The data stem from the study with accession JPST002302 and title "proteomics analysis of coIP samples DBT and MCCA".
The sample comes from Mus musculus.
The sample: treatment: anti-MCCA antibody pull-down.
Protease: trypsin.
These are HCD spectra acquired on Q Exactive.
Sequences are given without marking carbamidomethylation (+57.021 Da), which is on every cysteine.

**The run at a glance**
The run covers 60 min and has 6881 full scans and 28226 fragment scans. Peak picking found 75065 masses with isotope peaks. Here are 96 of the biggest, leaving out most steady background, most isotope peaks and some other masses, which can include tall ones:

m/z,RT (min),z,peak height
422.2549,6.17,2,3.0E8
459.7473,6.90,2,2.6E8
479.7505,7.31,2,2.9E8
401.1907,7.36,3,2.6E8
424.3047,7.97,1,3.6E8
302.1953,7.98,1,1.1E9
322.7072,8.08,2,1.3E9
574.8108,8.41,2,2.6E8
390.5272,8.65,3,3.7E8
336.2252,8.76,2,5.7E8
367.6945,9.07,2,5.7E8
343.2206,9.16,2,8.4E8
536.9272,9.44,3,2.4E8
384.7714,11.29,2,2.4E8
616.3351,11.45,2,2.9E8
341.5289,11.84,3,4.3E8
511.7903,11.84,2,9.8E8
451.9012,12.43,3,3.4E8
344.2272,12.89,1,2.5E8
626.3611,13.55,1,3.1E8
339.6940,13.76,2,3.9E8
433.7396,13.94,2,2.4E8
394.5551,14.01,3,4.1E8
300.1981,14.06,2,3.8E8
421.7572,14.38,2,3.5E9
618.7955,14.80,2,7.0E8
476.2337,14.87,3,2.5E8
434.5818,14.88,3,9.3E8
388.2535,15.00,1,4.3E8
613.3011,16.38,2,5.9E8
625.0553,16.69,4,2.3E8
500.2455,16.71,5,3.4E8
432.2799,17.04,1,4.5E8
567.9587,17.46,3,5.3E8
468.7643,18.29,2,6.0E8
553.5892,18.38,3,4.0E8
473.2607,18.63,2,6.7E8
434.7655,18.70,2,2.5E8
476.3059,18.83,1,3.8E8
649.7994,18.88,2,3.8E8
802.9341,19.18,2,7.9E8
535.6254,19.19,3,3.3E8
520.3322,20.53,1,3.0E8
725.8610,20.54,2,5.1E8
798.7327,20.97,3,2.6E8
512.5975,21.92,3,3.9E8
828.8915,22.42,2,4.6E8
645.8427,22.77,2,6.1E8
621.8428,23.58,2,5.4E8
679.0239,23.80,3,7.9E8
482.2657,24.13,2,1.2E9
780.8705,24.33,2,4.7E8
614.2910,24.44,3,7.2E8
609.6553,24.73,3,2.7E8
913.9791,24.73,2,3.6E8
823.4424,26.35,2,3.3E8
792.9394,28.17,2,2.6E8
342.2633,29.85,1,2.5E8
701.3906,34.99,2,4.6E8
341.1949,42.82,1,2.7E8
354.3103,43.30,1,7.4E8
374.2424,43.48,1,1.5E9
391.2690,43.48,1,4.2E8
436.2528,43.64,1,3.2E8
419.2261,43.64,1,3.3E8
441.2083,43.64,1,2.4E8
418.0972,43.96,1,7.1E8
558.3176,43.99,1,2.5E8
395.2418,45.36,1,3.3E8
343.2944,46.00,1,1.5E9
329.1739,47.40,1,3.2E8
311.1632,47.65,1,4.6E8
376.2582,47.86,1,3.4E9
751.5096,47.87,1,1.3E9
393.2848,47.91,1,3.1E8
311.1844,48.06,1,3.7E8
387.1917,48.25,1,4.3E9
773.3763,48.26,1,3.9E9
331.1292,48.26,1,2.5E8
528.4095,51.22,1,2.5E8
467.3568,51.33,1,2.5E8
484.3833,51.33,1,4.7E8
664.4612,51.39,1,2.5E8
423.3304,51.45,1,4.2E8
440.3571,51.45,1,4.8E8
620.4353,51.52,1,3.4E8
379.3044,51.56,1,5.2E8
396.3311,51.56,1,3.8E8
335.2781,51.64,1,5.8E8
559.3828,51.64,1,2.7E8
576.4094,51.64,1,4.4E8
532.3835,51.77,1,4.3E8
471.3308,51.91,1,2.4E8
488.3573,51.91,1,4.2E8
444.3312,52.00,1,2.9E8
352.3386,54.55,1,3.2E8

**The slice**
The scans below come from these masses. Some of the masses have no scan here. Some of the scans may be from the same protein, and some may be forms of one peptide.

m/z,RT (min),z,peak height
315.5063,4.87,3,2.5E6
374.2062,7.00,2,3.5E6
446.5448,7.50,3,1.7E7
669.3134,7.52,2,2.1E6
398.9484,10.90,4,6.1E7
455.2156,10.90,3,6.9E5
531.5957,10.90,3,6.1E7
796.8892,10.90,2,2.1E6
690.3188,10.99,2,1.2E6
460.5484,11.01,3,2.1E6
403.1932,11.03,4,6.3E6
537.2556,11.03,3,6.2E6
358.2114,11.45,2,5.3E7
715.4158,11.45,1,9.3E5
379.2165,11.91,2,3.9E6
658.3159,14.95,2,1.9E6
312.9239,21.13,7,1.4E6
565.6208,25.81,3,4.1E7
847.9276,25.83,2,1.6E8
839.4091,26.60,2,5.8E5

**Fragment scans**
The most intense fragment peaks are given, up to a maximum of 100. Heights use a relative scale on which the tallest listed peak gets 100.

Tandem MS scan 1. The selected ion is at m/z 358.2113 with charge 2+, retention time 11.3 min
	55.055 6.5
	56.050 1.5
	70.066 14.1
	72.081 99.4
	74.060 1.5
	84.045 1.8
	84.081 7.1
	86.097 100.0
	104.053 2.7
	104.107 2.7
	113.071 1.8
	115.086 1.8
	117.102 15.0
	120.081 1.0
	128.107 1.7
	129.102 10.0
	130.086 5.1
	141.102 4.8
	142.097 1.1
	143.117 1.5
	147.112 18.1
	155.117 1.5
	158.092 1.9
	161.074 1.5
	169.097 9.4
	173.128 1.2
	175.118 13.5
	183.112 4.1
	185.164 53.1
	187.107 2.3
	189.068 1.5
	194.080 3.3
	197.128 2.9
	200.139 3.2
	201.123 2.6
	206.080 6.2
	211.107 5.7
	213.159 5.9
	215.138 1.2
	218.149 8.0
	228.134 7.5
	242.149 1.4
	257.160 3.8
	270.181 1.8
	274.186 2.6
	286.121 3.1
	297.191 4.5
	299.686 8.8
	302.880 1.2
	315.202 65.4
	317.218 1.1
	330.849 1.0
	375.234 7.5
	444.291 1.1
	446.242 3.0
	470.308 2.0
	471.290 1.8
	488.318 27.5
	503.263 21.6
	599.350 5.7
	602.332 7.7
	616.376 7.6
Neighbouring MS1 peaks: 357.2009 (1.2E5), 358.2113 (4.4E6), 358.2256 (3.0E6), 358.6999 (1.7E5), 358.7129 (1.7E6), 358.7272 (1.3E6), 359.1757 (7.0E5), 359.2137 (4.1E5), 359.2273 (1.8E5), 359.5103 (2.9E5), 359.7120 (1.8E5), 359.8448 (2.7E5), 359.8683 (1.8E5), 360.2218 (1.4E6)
Best hit: LVGMPAK
Conf.: secure, 99%
Not ruled out: none close
Protein: Stress-70 protein, mitochondrial (Hspa9, P38647)
Peak labels:
P immonium	70.066
V immonium	72.081
K-NH3 immonium	84.081
L/I immonium	86.097
M immonium	104.053
y1-H2O	129.102
y1-NH3	130.086
internal PA-CO	141.102
y1	147.112
internal GM-CO	161.074
internal PA	169.097
a2	185.164
internal GM	189.068
y2-H2O	200.139
y2-NH3	201.123
b2	213.159
y2	218.149
b3	270.181
internal GMP	286.121
y3-H2O	297.191
y3	315.202
y4	446.242
y5	503.263
y6	602.332

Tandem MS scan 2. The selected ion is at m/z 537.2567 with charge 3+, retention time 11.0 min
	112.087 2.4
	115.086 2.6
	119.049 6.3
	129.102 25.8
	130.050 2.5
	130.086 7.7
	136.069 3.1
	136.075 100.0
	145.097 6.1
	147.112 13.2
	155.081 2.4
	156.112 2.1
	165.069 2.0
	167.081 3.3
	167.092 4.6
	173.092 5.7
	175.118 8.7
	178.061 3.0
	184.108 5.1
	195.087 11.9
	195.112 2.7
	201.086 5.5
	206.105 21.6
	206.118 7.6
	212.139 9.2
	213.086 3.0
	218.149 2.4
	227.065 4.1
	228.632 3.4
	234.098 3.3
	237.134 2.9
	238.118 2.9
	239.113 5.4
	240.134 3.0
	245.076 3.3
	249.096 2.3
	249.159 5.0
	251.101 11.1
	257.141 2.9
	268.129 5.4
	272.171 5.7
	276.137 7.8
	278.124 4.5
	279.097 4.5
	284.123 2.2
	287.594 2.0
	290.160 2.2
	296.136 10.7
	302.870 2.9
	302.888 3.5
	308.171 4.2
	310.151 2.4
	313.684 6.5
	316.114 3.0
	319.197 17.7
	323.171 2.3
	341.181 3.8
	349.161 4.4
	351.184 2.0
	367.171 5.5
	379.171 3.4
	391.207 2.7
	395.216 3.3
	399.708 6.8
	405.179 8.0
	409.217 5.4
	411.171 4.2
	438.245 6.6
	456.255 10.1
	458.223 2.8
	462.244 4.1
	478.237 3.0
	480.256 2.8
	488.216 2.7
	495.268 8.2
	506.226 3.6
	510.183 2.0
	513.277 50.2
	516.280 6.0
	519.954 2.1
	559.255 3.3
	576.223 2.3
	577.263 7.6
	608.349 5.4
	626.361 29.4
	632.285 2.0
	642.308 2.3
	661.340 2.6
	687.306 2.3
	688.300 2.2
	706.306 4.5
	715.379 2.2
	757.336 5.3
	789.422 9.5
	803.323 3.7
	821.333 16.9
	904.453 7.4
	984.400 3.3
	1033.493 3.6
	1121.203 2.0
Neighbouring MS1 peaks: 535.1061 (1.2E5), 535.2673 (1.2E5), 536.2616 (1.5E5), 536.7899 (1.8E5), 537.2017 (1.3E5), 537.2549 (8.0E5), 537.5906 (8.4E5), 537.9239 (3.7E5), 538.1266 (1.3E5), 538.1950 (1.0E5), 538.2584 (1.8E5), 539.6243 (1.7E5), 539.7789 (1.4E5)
Best hit: M(ox)KETAEN(deam)YLGHTAK
Conf.: secure, 99%
Not ruled out: none close
Protein: Stress-70 protein, mitochondrial (Hspa9, P38647)
Peak labels:
y1-H2O	129.102
y1-NH3	130.086
Y immonium	136.075
internal TA-CO	145.097
y1	147.112
internal TA-H2O	155.081
internal GH-CO	167.092
internal TA	173.092
internal GH	195.087
internal AE	201.086
b2-CH4SO	212.139
y2	218.149
internal EN(deam)-H2O	227.065
y4^2	228.632
internal HT	239.113
internal EN(deam)	245.076
internal N(deam)Y-CO	251.101
y5^2	257.141
b2	276.137
internal GHT-H2O	278.124
internal N(deam)Y	279.097
internal GHT	296.136
internal LGH	308.171
internal HTA	310.151
y6^2	313.684
internal AEN(deam)	316.114
y3	319.197
b3-CH4SO	341.181
internal GHTA	367.171
y7^2	395.216
b3	405.179
internal LGHT	409.217
b7^2	411.171
y4-H2O	438.245
y4	456.255
b4-H2O	488.216
y5-H2O	495.268
b4	506.226
y5	513.277
b5-H2O	559.255
b5	577.263
y6-H2O	608.349
y6	626.361
b6-CH4SO	642.308
b6-H2O	688.300
b6	706.306
b7-CH4SO	757.336
y7	789.422
b7-H2O	803.323
b7	821.333
y8	904.453
b8	984.400
y9	1033.493

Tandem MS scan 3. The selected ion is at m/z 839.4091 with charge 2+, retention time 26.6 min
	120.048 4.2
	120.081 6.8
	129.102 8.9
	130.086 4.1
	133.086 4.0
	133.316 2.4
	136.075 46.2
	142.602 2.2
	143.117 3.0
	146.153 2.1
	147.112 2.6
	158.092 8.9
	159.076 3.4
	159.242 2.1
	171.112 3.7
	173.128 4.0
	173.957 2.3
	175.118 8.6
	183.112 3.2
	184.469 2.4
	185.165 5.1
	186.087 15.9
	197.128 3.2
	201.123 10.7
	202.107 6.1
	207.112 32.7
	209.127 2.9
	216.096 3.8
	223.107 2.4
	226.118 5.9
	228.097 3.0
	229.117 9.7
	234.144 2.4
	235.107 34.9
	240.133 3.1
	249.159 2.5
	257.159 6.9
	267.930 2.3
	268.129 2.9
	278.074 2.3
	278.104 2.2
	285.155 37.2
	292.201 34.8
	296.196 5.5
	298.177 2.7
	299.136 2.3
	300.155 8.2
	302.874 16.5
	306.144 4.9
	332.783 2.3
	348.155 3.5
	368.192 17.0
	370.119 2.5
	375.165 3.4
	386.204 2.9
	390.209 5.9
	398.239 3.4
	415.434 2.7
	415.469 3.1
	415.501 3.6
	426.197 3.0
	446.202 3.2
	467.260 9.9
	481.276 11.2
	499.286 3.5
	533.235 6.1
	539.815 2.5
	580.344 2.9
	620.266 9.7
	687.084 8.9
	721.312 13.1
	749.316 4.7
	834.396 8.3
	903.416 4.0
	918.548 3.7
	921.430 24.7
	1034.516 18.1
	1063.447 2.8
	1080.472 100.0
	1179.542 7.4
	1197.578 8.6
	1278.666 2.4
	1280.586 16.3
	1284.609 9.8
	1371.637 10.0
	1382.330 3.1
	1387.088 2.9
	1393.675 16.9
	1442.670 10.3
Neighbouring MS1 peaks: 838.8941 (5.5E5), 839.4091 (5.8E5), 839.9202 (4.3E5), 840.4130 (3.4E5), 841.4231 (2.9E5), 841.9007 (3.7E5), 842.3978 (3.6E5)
Best hit: NAVITVPAYFN(-nh3)DSQR
Conf.: favoured, 70%
Not ruled out: none close
Protein: Stress-70 protein, mitochondrial (Hspa9, P38647) (or a close relative), if the peptide is right
Peak labels:
F immonium	120.081
Y immonium	136.075
a2	158.092
y1	175.118
b2	186.087
a3	257.159
b3-NH3	268.129
b3	285.155
internal TVP	298.177
y3	390.209
b4	398.239
b5-H2O	481.276
b5	499.286
b6-H2O	580.344
y6	749.316
y9-NH3	1063.447
y9	1080.472
y10	1179.542
y11	1280.586
y12	1393.675

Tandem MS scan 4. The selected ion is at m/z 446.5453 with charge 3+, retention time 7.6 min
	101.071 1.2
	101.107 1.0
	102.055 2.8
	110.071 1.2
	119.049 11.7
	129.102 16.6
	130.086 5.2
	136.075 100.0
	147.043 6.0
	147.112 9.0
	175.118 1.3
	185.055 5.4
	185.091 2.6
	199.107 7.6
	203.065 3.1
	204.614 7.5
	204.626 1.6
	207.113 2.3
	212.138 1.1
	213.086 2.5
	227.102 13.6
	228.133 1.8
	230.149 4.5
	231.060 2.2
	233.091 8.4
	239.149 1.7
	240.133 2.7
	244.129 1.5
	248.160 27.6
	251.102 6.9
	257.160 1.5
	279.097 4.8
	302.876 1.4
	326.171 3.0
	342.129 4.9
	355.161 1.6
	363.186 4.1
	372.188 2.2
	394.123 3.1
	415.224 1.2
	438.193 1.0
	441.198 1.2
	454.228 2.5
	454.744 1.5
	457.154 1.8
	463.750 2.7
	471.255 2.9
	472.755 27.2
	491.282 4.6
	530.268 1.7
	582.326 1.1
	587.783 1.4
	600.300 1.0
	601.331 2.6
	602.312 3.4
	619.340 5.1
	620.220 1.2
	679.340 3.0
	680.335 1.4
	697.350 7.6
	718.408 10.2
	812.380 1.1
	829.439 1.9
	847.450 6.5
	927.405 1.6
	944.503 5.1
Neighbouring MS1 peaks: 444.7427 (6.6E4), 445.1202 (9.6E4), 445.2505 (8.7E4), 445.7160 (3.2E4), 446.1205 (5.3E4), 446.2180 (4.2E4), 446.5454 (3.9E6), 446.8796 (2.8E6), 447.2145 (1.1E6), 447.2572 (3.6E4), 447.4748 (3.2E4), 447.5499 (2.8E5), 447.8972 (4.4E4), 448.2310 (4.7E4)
Best hit: YDDPEVQKDTK
Conf.: secure, 99%
Not ruled out: none close
Protein: Stress-70 protein, mitochondrial (Hspa9, P38647)
Peak labels:
Q immonium	101.071
K immonium	101.107
E immonium	102.055
y1-H2O	129.102
y1-NH3	130.086
Y immonium	136.075
y1	147.112
internal DP-CO	185.091
internal PE-CO	199.107
internal DD-CO	203.065
internal DP	213.086
internal PE	227.102
internal VQ	228.133
y2-H2O	230.149
internal DD	231.060
internal KD	244.129
y2	248.160
a2	251.102
internal QK	257.160
b2	279.097
internal PEV	326.171
internal DPE	342.129
y3	363.186
internal QKD	372.188
b3	394.123
y7-H2O^2	415.224
internal DPEV	441.198
internal PEVQ	454.228
internal DDPE	457.154
y8-H2O^2	463.750
internal VQKD	471.255
y8^2	472.755
y4	491.282
y9^2	530.268
internal PEVQK	582.326
y10^2	587.783
y5-H2O	601.331
y5-NH3	602.312
y5	619.340
b5	620.220
internal PEVQKD	697.350
y6	718.408
y7-H2O	829.439
y7	847.450
y8	944.503

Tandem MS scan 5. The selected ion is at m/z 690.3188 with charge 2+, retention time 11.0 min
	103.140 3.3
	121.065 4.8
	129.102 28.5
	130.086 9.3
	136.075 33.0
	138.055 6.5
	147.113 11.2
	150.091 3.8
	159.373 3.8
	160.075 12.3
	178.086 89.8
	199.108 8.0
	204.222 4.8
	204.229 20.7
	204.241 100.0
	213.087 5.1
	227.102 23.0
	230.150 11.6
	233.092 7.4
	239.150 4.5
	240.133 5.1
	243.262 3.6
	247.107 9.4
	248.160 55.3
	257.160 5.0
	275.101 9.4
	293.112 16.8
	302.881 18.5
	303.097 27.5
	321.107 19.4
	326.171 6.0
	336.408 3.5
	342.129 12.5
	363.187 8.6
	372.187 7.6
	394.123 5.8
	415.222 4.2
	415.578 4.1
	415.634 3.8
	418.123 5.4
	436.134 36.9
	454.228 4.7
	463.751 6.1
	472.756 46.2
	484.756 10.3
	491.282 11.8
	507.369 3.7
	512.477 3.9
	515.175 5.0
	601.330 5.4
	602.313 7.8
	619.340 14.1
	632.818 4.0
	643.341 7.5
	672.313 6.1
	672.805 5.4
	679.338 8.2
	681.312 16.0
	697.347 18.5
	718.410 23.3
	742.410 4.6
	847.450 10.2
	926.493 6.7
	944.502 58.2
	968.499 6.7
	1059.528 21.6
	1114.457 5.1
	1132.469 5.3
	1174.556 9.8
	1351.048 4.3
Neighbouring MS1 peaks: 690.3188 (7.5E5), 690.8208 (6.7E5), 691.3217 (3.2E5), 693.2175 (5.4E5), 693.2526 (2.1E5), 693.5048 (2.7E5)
Relative to scan 4, this peptide measures about 42.01 Da heavier. Recurring here: scan 4's y2, y3, y4, y5, y6, y7, y8 and y8^2. Shifted by that mass: that scan's b2 to 321.107, b3 to 436.134.
Best hit: (ac)-YDDPEVQKDTK
Conf.: probable, 90%
Not ruled out: none close
Protein: Stress-70 protein, mitochondrial (Hspa9, P38647)
Peak labels:
y1-H2O	129.102
y1-NH3	130.086
Y immonium	136.075
y1	147.113
a1	178.086
internal PE-CO	199.108
internal DP	213.087
internal PE	227.102
y2-H2O	230.150
y2	248.160
internal QK	257.160
a2	293.112
b2-H2O	303.097
b2	321.107
internal PEV	326.171
internal DPE	342.129
y3	363.187
internal QKD	372.187
y7-H2O^2	415.222
b3-H2O	418.123
b3	436.134
internal PEVQ	454.228
y8-H2O^2	463.751
y8^2	472.756
y4	491.282
b4-H2O	515.175
y5-H2O	601.330
y5-NH3	602.313
y5	619.340
precursor-H2O^2	681.312
internal PEVQKD	697.347
y6	718.410
y7	847.450
y8-H2O	926.493
y8	944.502
y9	1059.528
b9-H2O	1114.457
b9	1132.469
y10	1174.556

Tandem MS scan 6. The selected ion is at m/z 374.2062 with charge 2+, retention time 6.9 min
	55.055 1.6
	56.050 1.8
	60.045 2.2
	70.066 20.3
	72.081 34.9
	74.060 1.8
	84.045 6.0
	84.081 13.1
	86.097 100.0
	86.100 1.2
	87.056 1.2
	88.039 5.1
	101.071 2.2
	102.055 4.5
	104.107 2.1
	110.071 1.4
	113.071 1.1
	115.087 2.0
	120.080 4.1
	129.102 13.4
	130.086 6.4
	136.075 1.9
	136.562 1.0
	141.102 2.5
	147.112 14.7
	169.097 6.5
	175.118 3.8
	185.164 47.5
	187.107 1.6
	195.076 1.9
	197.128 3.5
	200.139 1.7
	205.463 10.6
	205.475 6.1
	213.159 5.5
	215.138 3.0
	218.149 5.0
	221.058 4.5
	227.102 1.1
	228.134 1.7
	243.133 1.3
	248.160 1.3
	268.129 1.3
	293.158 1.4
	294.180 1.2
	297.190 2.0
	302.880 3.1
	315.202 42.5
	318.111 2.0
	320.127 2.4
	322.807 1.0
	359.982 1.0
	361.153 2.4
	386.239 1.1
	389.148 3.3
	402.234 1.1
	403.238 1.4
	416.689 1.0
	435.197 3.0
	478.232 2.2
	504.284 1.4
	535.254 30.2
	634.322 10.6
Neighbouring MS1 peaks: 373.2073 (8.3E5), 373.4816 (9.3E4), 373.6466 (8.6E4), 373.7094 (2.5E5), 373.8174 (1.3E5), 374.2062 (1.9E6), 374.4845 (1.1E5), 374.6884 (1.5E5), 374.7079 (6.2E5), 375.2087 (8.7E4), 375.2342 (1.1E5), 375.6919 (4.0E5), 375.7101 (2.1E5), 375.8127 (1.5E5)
Relative to scan 1, this peptide measures about 31.99 Da heavier. The peaks in common include that scan's b2, y1, y2 and y3. Shifted by that mass: that scan's y4 to 478.232, y5 to 535.254, y6 to 634.322.
Best hit: LVGM(diox)PAK
Conf.: probable, 90%
Not ruled out: none close
Protein: Stress-70 protein, mitochondrial (Hspa9, P38647)
Peak labels:
P immonium	70.066
V immonium	72.081
K-NH3 immonium	84.081
L/I immonium	86.097
y1-H2O	129.102
y1-NH3	130.086
internal PA-CO	141.102
y1	147.112
internal PA	169.097
a2	185.164
y2-H2O	200.139
b2	213.159
y2	218.149
internal GM(diox)	221.058
y5^2	268.129
y3-H2O	297.190
y3	315.202
internal GM(diox)P	318.111
internal VGM(diox)	320.127
internal GM(diox)PA	389.148
y4	478.232
y5	535.254
y6	634.322

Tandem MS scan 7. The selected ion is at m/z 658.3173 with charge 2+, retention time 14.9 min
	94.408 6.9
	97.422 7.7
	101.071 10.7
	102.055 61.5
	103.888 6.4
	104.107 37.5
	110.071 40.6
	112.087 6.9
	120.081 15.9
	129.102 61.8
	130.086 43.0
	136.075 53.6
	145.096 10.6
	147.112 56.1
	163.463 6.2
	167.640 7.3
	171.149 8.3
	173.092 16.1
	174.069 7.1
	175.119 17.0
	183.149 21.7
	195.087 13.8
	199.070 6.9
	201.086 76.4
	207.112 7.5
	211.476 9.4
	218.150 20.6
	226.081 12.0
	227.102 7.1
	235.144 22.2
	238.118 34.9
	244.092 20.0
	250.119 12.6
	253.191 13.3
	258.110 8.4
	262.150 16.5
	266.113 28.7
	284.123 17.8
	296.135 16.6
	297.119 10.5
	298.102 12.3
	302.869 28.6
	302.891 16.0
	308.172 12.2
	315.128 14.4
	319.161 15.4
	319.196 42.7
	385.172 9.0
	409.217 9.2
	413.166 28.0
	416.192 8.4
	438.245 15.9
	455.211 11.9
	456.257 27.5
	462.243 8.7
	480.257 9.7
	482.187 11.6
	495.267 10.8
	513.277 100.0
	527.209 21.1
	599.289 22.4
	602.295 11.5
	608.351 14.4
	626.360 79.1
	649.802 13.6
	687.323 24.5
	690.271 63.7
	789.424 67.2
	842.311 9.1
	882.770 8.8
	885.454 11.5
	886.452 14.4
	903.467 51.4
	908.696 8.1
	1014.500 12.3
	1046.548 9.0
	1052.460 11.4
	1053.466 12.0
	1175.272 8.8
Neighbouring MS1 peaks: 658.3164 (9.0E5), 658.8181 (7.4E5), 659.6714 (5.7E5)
Best hit: E(-h2o)TAENYLGHTAK
Conf.: uncertain, 50%
Not ruled out: ET(-h2o)AENYLGHTAK (outside chance, 25%); ETAE(-h2o)NYLGHTAK (outside chance, 15%)
The peaks do not settle the modification site.
Protein: Stress-70 protein, mitochondrial (Hspa9, P38647)
Peak labels, taking the likeliest candidate:
E immonium	102.055
H immonium	110.071
y1-H2O	129.102
y1-NH3	130.086
Y immonium	136.075
internal TA-CO	145.096
y1	147.112
internal TA	173.092
internal GH	195.087
internal AE	201.086
y2	218.150
internal EN-H2O	226.081
internal EN	244.092
b3-H2O	266.113
b3	284.123
internal GHT	296.135
internal AEN-H2O	297.119
internal LGH	308.172
internal AEN	315.128
y3	319.196
a4	385.172
internal LGHT	409.217
b4	413.166
y4-H2O	438.245
y4	456.257
y5-H2O	495.267
y5	513.277
b5	527.209
y6-H2O	608.351
y6	626.360
precursor-NH3^2	649.802
b6	690.271
y7	789.424
y8-H2O	885.454
y8	903.467
y9-H2O	1014.500

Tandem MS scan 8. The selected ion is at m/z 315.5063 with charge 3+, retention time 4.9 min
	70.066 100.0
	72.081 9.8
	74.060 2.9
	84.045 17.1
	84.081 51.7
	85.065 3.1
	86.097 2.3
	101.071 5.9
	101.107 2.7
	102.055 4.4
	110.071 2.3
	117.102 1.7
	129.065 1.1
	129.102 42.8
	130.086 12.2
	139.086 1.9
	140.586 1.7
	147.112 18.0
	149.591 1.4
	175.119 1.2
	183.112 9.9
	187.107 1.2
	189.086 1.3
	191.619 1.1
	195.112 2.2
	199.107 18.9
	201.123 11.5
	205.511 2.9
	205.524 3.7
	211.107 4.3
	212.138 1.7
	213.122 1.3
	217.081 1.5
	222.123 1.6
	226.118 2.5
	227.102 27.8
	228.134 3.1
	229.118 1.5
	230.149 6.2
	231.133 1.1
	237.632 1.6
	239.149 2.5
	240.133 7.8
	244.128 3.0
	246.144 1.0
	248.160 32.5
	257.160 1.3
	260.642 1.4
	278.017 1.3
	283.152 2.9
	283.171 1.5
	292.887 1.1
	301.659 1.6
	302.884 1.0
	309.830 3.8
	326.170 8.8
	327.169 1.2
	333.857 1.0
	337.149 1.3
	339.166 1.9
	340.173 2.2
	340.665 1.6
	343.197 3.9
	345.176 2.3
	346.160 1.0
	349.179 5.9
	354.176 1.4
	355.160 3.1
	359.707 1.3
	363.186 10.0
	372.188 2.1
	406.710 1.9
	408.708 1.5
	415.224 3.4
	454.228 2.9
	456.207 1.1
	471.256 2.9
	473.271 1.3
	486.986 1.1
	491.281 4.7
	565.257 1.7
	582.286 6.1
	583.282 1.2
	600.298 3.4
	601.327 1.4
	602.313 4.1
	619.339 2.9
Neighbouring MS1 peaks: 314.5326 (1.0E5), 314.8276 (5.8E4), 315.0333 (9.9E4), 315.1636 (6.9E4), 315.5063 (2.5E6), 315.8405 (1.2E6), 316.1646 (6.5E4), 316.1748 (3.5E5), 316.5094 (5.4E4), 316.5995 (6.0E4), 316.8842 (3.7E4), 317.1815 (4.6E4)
Against scan 4, the neutral mass is about 393.12 Da lighter. Shared peaks include scan 4's y1, y2, y3, y4 and y5. Moved by the same mass: that scan's b5 to 227.102 (b2 here).
Best hit: PEVQKDTK
Conf.: secure, 99%
Not ruled out: none close
Protein: Stress-70 protein, mitochondrial (Hspa9, P38647)
Peak labels:
P immonium	70.066
V immonium	72.081
y1^2	74.060
E-H2O immonium	84.045
K-NH3 immonium	84.081
Q immonium	101.071
K immonium	101.107
E immonium	102.055
y1-H2O	129.102
y1-NH3	130.086
y1	147.112
internal DT-CO	189.086
a2	199.107
internal EV-CO	201.123
internal EV-H2O	211.107
internal DT	217.081
b2	227.102
internal VQ	228.134
internal EV	229.118
y2-H2O	230.149
y2-NH3	231.133
y4-NH3^2	237.632
internal KD	244.128
y4^2	246.144
y2	248.160
internal QK	257.160
b5-NH3^2	283.152
y5-NH3^2	301.659
precursor-NH3^3	309.830
b3	326.170
b6-H2O^2	340.173
b6-NH3^2	340.665
y3-H2O	345.176
y3-NH3	346.160
b6^2	349.179
y6^2	359.707
y3	363.186
internal QKD	372.188
y7-H2O^2	415.224
b4	454.228
internal VQKD	471.256
y4-H2O	473.271
y4	491.281
y5-H2O	601.327
y5-NH3	602.313
y5	619.339

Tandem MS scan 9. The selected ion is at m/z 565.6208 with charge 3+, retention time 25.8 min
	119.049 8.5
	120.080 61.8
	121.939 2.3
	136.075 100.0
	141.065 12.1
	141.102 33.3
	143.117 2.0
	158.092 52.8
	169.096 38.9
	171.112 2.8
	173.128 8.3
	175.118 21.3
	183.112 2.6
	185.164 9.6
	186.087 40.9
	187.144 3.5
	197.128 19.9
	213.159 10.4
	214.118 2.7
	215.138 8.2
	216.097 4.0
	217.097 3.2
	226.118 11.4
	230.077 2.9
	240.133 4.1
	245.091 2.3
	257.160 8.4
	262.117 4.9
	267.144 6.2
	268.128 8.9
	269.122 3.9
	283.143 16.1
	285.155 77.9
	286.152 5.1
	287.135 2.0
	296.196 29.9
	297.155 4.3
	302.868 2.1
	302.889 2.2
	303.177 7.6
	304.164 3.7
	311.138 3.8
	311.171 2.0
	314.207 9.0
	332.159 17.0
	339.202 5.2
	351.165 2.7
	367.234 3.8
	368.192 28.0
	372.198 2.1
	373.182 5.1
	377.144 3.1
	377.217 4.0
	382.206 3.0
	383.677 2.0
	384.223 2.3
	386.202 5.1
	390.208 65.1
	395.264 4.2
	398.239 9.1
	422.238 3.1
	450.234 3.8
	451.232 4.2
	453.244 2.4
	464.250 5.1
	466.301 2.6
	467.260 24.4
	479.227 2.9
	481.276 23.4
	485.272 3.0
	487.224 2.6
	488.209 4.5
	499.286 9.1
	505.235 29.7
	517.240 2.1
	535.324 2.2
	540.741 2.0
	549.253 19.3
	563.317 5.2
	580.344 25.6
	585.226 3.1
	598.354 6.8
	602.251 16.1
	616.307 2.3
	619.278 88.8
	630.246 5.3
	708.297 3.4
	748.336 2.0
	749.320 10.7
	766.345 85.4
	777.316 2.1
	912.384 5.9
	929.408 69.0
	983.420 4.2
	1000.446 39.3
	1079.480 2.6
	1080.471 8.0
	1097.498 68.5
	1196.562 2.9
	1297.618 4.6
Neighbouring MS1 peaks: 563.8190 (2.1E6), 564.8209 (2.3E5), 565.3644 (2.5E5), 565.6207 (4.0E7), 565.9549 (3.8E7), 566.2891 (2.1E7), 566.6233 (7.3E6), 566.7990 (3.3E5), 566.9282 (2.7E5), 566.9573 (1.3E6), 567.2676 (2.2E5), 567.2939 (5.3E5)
Best hit: NAVITVPAYFNDSQR
Conf.: secure, 99%
Not ruled out: none close
Protein: Stress-70 protein, mitochondrial (Hspa9, P38647) (or a close relative)
Peak labels:
F immonium	120.080
Y immonium	136.075
internal PA-CO	141.102
internal AV-CO	143.117
a2	158.092
internal PA	169.096
internal AV	171.112
y1	175.118
internal VI-CO	185.164
b2	186.087
internal IT-CO	187.144
internal VP	197.128
internal VI	213.159
internal IT	215.138
internal SQ	216.097
internal ND	230.077
a3	257.160
internal FN	262.117
b3-H2O	267.144
b3-NH3	268.128
internal YF-CO	283.143
b3	285.155
y2-NH3	286.152
internal VIT-H2O	296.196
y2	303.177
internal YF	311.138
internal VIT	314.207
internal PAY	332.159
y3-H2O	372.198
y3-NH3	373.182
internal FND	377.144
y6^2	383.677
y3	390.208
b4	398.239
internal PAYF	479.227
b5-H2O	481.276
y4-H2O	487.224
y4-NH3	488.209
b5	499.286
y4	505.235
y9-NH3^2	540.741
y9^2	549.253
b6-H2O	580.344
b6	598.354
y5-NH3	602.251
y5	619.278
internal PAYFND	708.297
y6-H2O	748.336
y6-NH3	749.320
y6	766.345
y7-NH3	912.384
y7	929.408
y8-NH3	983.420
y8	1000.446
y9-H2O	1079.480
y9-NH3	1080.471
y9	1097.498
y10	1196.562
y11	1297.618

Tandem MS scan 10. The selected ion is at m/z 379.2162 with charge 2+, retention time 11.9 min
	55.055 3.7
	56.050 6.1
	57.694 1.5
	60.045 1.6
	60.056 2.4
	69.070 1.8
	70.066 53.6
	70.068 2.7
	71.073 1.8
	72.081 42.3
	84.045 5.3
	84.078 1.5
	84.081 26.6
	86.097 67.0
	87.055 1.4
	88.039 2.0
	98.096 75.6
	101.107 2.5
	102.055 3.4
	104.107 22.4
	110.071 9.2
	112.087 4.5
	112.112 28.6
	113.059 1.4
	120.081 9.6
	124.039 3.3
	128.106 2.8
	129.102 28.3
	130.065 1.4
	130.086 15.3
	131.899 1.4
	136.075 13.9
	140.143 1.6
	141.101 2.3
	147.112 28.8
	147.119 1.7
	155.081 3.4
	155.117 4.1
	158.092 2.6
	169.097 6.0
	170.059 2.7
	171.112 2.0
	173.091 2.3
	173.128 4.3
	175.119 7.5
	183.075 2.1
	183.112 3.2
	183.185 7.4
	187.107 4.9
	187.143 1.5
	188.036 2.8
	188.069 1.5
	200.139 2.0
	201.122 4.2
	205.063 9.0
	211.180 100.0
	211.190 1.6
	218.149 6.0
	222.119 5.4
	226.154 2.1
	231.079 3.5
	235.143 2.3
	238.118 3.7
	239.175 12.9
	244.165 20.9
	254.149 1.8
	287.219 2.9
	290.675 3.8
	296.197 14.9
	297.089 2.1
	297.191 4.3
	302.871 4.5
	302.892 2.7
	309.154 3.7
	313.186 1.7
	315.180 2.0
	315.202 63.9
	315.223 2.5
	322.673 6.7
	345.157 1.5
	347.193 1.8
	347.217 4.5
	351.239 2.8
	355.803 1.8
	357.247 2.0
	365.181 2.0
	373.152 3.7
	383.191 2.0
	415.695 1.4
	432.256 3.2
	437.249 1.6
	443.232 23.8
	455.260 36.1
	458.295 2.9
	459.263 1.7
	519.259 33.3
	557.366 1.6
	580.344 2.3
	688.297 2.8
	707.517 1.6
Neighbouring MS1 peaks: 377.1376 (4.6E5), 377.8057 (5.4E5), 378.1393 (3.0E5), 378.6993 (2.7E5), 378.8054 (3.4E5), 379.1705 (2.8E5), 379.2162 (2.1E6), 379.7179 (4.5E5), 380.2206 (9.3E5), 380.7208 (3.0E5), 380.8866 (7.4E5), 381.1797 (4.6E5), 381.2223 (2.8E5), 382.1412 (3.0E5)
Against scan 1, the neutral mass is about 42.01 Da heavier. The peaks in common include scan 1's y1, y2 and y3.
Best hit: (+26)-LVGM(ox)PAK
Conf.: probable, 90%
Not ruled out: none close
Protein: Stress-70 protein, mitochondrial (Hspa9, P38647)
Peak labels:
P immonium	70.066
V immonium	72.081
K-NH3 immonium	84.081
L/I immonium	86.097
K immonium	101.107
a1	112.112
y1-H2O	129.102
y1-NH3	130.086
internal PA-CO	141.101
y1	147.112
internal PA	169.097
y2-H2O	200.139
y2-NH3	201.122
internal GM(ox)	205.063
a2	211.180
y2	218.149
b2	239.175
b3	296.197
y3-H2O	297.191
y3	315.202
precursor-CH4SO^2	347.217
internal GM(ox)PA	373.152
b4	443.232
y5-CH4SO	455.260
y5	519.259

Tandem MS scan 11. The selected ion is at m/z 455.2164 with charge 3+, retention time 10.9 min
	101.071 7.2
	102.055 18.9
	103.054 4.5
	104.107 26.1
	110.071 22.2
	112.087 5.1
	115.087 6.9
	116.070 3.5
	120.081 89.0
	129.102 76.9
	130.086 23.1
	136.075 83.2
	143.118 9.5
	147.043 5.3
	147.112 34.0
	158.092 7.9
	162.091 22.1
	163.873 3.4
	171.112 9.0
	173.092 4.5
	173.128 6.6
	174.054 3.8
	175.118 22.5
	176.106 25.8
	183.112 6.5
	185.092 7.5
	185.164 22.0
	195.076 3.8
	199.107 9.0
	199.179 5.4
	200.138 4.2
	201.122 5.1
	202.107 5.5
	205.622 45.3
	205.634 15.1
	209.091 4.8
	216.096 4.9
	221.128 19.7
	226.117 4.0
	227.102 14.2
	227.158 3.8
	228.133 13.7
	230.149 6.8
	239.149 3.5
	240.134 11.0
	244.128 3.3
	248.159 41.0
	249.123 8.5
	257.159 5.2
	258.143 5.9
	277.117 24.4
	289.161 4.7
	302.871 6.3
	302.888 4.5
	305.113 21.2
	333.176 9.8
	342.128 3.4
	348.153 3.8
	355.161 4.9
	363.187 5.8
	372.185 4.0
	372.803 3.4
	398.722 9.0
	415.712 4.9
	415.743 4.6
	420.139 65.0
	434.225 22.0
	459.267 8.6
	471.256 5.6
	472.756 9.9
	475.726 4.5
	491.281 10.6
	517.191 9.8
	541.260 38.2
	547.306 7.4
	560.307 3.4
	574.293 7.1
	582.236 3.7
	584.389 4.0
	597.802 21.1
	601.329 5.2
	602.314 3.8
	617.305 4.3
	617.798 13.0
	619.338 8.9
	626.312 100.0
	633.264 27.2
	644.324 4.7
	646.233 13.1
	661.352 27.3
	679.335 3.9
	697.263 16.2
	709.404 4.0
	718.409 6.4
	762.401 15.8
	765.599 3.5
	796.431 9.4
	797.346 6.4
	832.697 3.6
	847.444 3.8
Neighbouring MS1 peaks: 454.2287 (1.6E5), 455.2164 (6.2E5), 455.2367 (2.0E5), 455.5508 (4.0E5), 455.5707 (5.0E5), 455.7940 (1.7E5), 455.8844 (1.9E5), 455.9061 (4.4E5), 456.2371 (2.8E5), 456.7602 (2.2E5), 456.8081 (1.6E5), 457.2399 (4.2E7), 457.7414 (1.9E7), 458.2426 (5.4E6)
Against scan 4, the neutral mass is about 26.01 Da heavier. Recurring here: scan 4's y1, y2, y3, y4, y5, y6, y7 and y8^2. Moved by the same mass: that scan's b2 to 305.113, b3 to 420.139, b5 to 646.233.
Best hit: (+26)-YDDPEVQKDTK
Conf.: probable, 90%
Not ruled out: none close
Protein: Stress-70 protein, mitochondrial (Hspa9, P38647)
Peak labels:
Q immonium	101.071
E immonium	102.055
y2-NH3^2	116.070
y1-H2O	129.102
y1-NH3	130.086
Y immonium	136.075
y1	147.112
a1	162.091
y3-H2O^2	173.092
y2-H2O	230.149
y2	248.159
a2	277.117
b2	305.113
internal DPE	342.128
y3	363.187
internal QKD	372.185
y7-NH3^2	415.712
b3	420.139
internal VQKD	471.256
y8^2	472.756
y4	491.281
b4	517.191
y5-H2O	601.329
y5-NH3	602.314
y5	619.338
b5	646.233
y6	718.409
y7	847.444

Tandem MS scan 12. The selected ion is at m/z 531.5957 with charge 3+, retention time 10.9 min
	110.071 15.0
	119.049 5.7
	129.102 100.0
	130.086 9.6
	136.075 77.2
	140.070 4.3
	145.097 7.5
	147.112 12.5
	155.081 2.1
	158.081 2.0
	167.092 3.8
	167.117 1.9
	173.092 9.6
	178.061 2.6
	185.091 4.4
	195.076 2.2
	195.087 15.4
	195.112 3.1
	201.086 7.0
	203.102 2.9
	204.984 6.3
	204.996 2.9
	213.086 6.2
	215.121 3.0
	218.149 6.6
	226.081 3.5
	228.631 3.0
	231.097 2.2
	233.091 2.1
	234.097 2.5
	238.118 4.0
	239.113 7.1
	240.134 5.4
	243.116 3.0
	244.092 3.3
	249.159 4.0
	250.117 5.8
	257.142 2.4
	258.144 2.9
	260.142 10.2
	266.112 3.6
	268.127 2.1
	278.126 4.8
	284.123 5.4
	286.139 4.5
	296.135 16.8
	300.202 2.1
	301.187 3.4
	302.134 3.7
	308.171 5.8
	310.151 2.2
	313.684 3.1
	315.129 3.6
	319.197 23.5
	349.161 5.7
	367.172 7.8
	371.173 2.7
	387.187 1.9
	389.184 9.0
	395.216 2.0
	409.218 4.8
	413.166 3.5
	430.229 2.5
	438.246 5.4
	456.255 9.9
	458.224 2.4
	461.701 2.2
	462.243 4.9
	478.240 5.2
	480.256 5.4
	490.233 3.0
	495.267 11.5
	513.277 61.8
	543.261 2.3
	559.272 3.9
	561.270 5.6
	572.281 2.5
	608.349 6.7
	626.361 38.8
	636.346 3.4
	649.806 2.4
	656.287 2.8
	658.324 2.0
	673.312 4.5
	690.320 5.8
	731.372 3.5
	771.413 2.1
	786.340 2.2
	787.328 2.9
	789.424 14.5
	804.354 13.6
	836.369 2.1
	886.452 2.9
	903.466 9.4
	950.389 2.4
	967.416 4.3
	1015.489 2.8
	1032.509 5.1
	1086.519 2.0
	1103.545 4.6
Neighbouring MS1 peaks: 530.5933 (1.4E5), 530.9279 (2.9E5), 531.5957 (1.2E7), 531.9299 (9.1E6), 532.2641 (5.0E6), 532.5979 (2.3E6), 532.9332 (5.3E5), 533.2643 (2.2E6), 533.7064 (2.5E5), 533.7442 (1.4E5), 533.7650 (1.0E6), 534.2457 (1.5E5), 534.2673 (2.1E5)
Compared with scan 2, this peptide measures about 16.98 Da lighter. Recurring here: that scan's y4, y4^2, y5, y5^2, y6, y6^2, y7 and y7^2. Moved by the same mass: that scan's b7 to 804.354, b8 to 967.416.
Best hit: MKETAENYLGHTAK
Conf.: secure, 99%
Not ruled out: none close
Protein: Stress-70 protein, mitochondrial (Hspa9, P38647)
Peak labels:
H immonium	110.071
y1-H2O	129.102
y1-NH3	130.086
Y immonium	136.075
internal TA-CO	145.097
y1	147.112
internal TA-H2O	155.081
internal GH-CO	167.092
internal TA	173.092
internal GH	195.087
internal AE	201.086
internal ET-CO	203.102
internal ET-H2O	213.086
y2	218.149
internal EN-H2O	226.081
y4^2	228.631
internal ET	231.097
internal HT	239.113
internal KE-H2O	240.134
b2-NH3	243.116
internal EN	244.092
y5^2	257.142
internal KE	258.144
b2	260.142
internal GHT-H2O	278.126
internal ETA-H2O	284.123
internal GHT	296.135
y3-H2O	301.187
internal ETA	302.134
internal LGH	308.171
internal HTA	310.151
y6^2	313.684
internal AEN	315.129
y3	319.197
internal GHTA	367.172
b3-H2O	371.173
b3	389.184
y7^2	395.216
internal LGHT	409.218
internal KETA	430.229
y4-H2O	438.246
y4	456.255
b4	490.233
y5-H2O	495.267
y5	513.277
b5-H2O	543.261
b5	561.270
y6-H2O	608.349
y6	626.361
y13^2	731.372
y7-H2O	771.413
b7-H2O	786.340
b7-NH3	787.328
y7	789.424
b7	804.354
y8	903.466
b8-NH3	950.389
b8	967.416
y9-NH3	1015.489
y9	1032.509
y10-NH3	1086.519
y10	1103.545

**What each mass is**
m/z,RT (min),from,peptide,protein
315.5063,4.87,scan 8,PEVQKDTK,Hspa9
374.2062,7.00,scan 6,LVGM(diox)PAK,Hspa9
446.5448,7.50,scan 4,YDDPEVQKDTK,Hspa9
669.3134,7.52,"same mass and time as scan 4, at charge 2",YDDPEVQKDTK,Hspa9
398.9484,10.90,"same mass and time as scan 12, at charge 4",MKETAENYLGHTAK,Hspa9
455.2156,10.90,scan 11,(+26)-YDDPEVQKDTK,Hspa9
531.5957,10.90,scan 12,MKETAENYLGHTAK,Hspa9
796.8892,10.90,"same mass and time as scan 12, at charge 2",MKETAENYLGHTAK,Hspa9
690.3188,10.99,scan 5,(ac)-YDDPEVQKDTK,Hspa9
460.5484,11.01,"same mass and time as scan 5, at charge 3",(ac)-YDDPEVQKDTK,Hspa9
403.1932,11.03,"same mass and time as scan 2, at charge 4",M(ox)KETAEN(deam)YLGHTAK,Hspa9
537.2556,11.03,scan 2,M(ox)KETAEN(deam)YLGHTAK,Hspa9
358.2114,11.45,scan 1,LVGMPAK,Hspa9
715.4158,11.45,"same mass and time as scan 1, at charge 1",LVGMPAK,Hspa9
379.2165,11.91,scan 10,(+26)-LVGM(ox)PAK,Hspa9
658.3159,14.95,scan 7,E(-h2o)TAENYLGHTAK (site uncertain),Hspa9
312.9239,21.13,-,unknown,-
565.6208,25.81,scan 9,NAVITVPAYFNDSQR,Hspa9 (or a close relative)
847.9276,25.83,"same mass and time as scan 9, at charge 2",NAVITVPAYFNDSQR,Hspa9 (or a close relative)
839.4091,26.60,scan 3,NAVITVPAYFN(-nh3)DSQR (uncertain),"Hspa9 (or a close relative), if the peptide is right"

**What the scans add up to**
- Scans 1, 2, 4, 5, 6, 7, 8, 9, 10, 11 and 12: 6 peptides of Stress-70 protein, mitochondrial (Hspa9, P38647). These scans cover residues 100-106, 128-138 and 174-202 of its 679 residues. 1 of the peptides could also come from a close relative. Scan 3 may belong here too.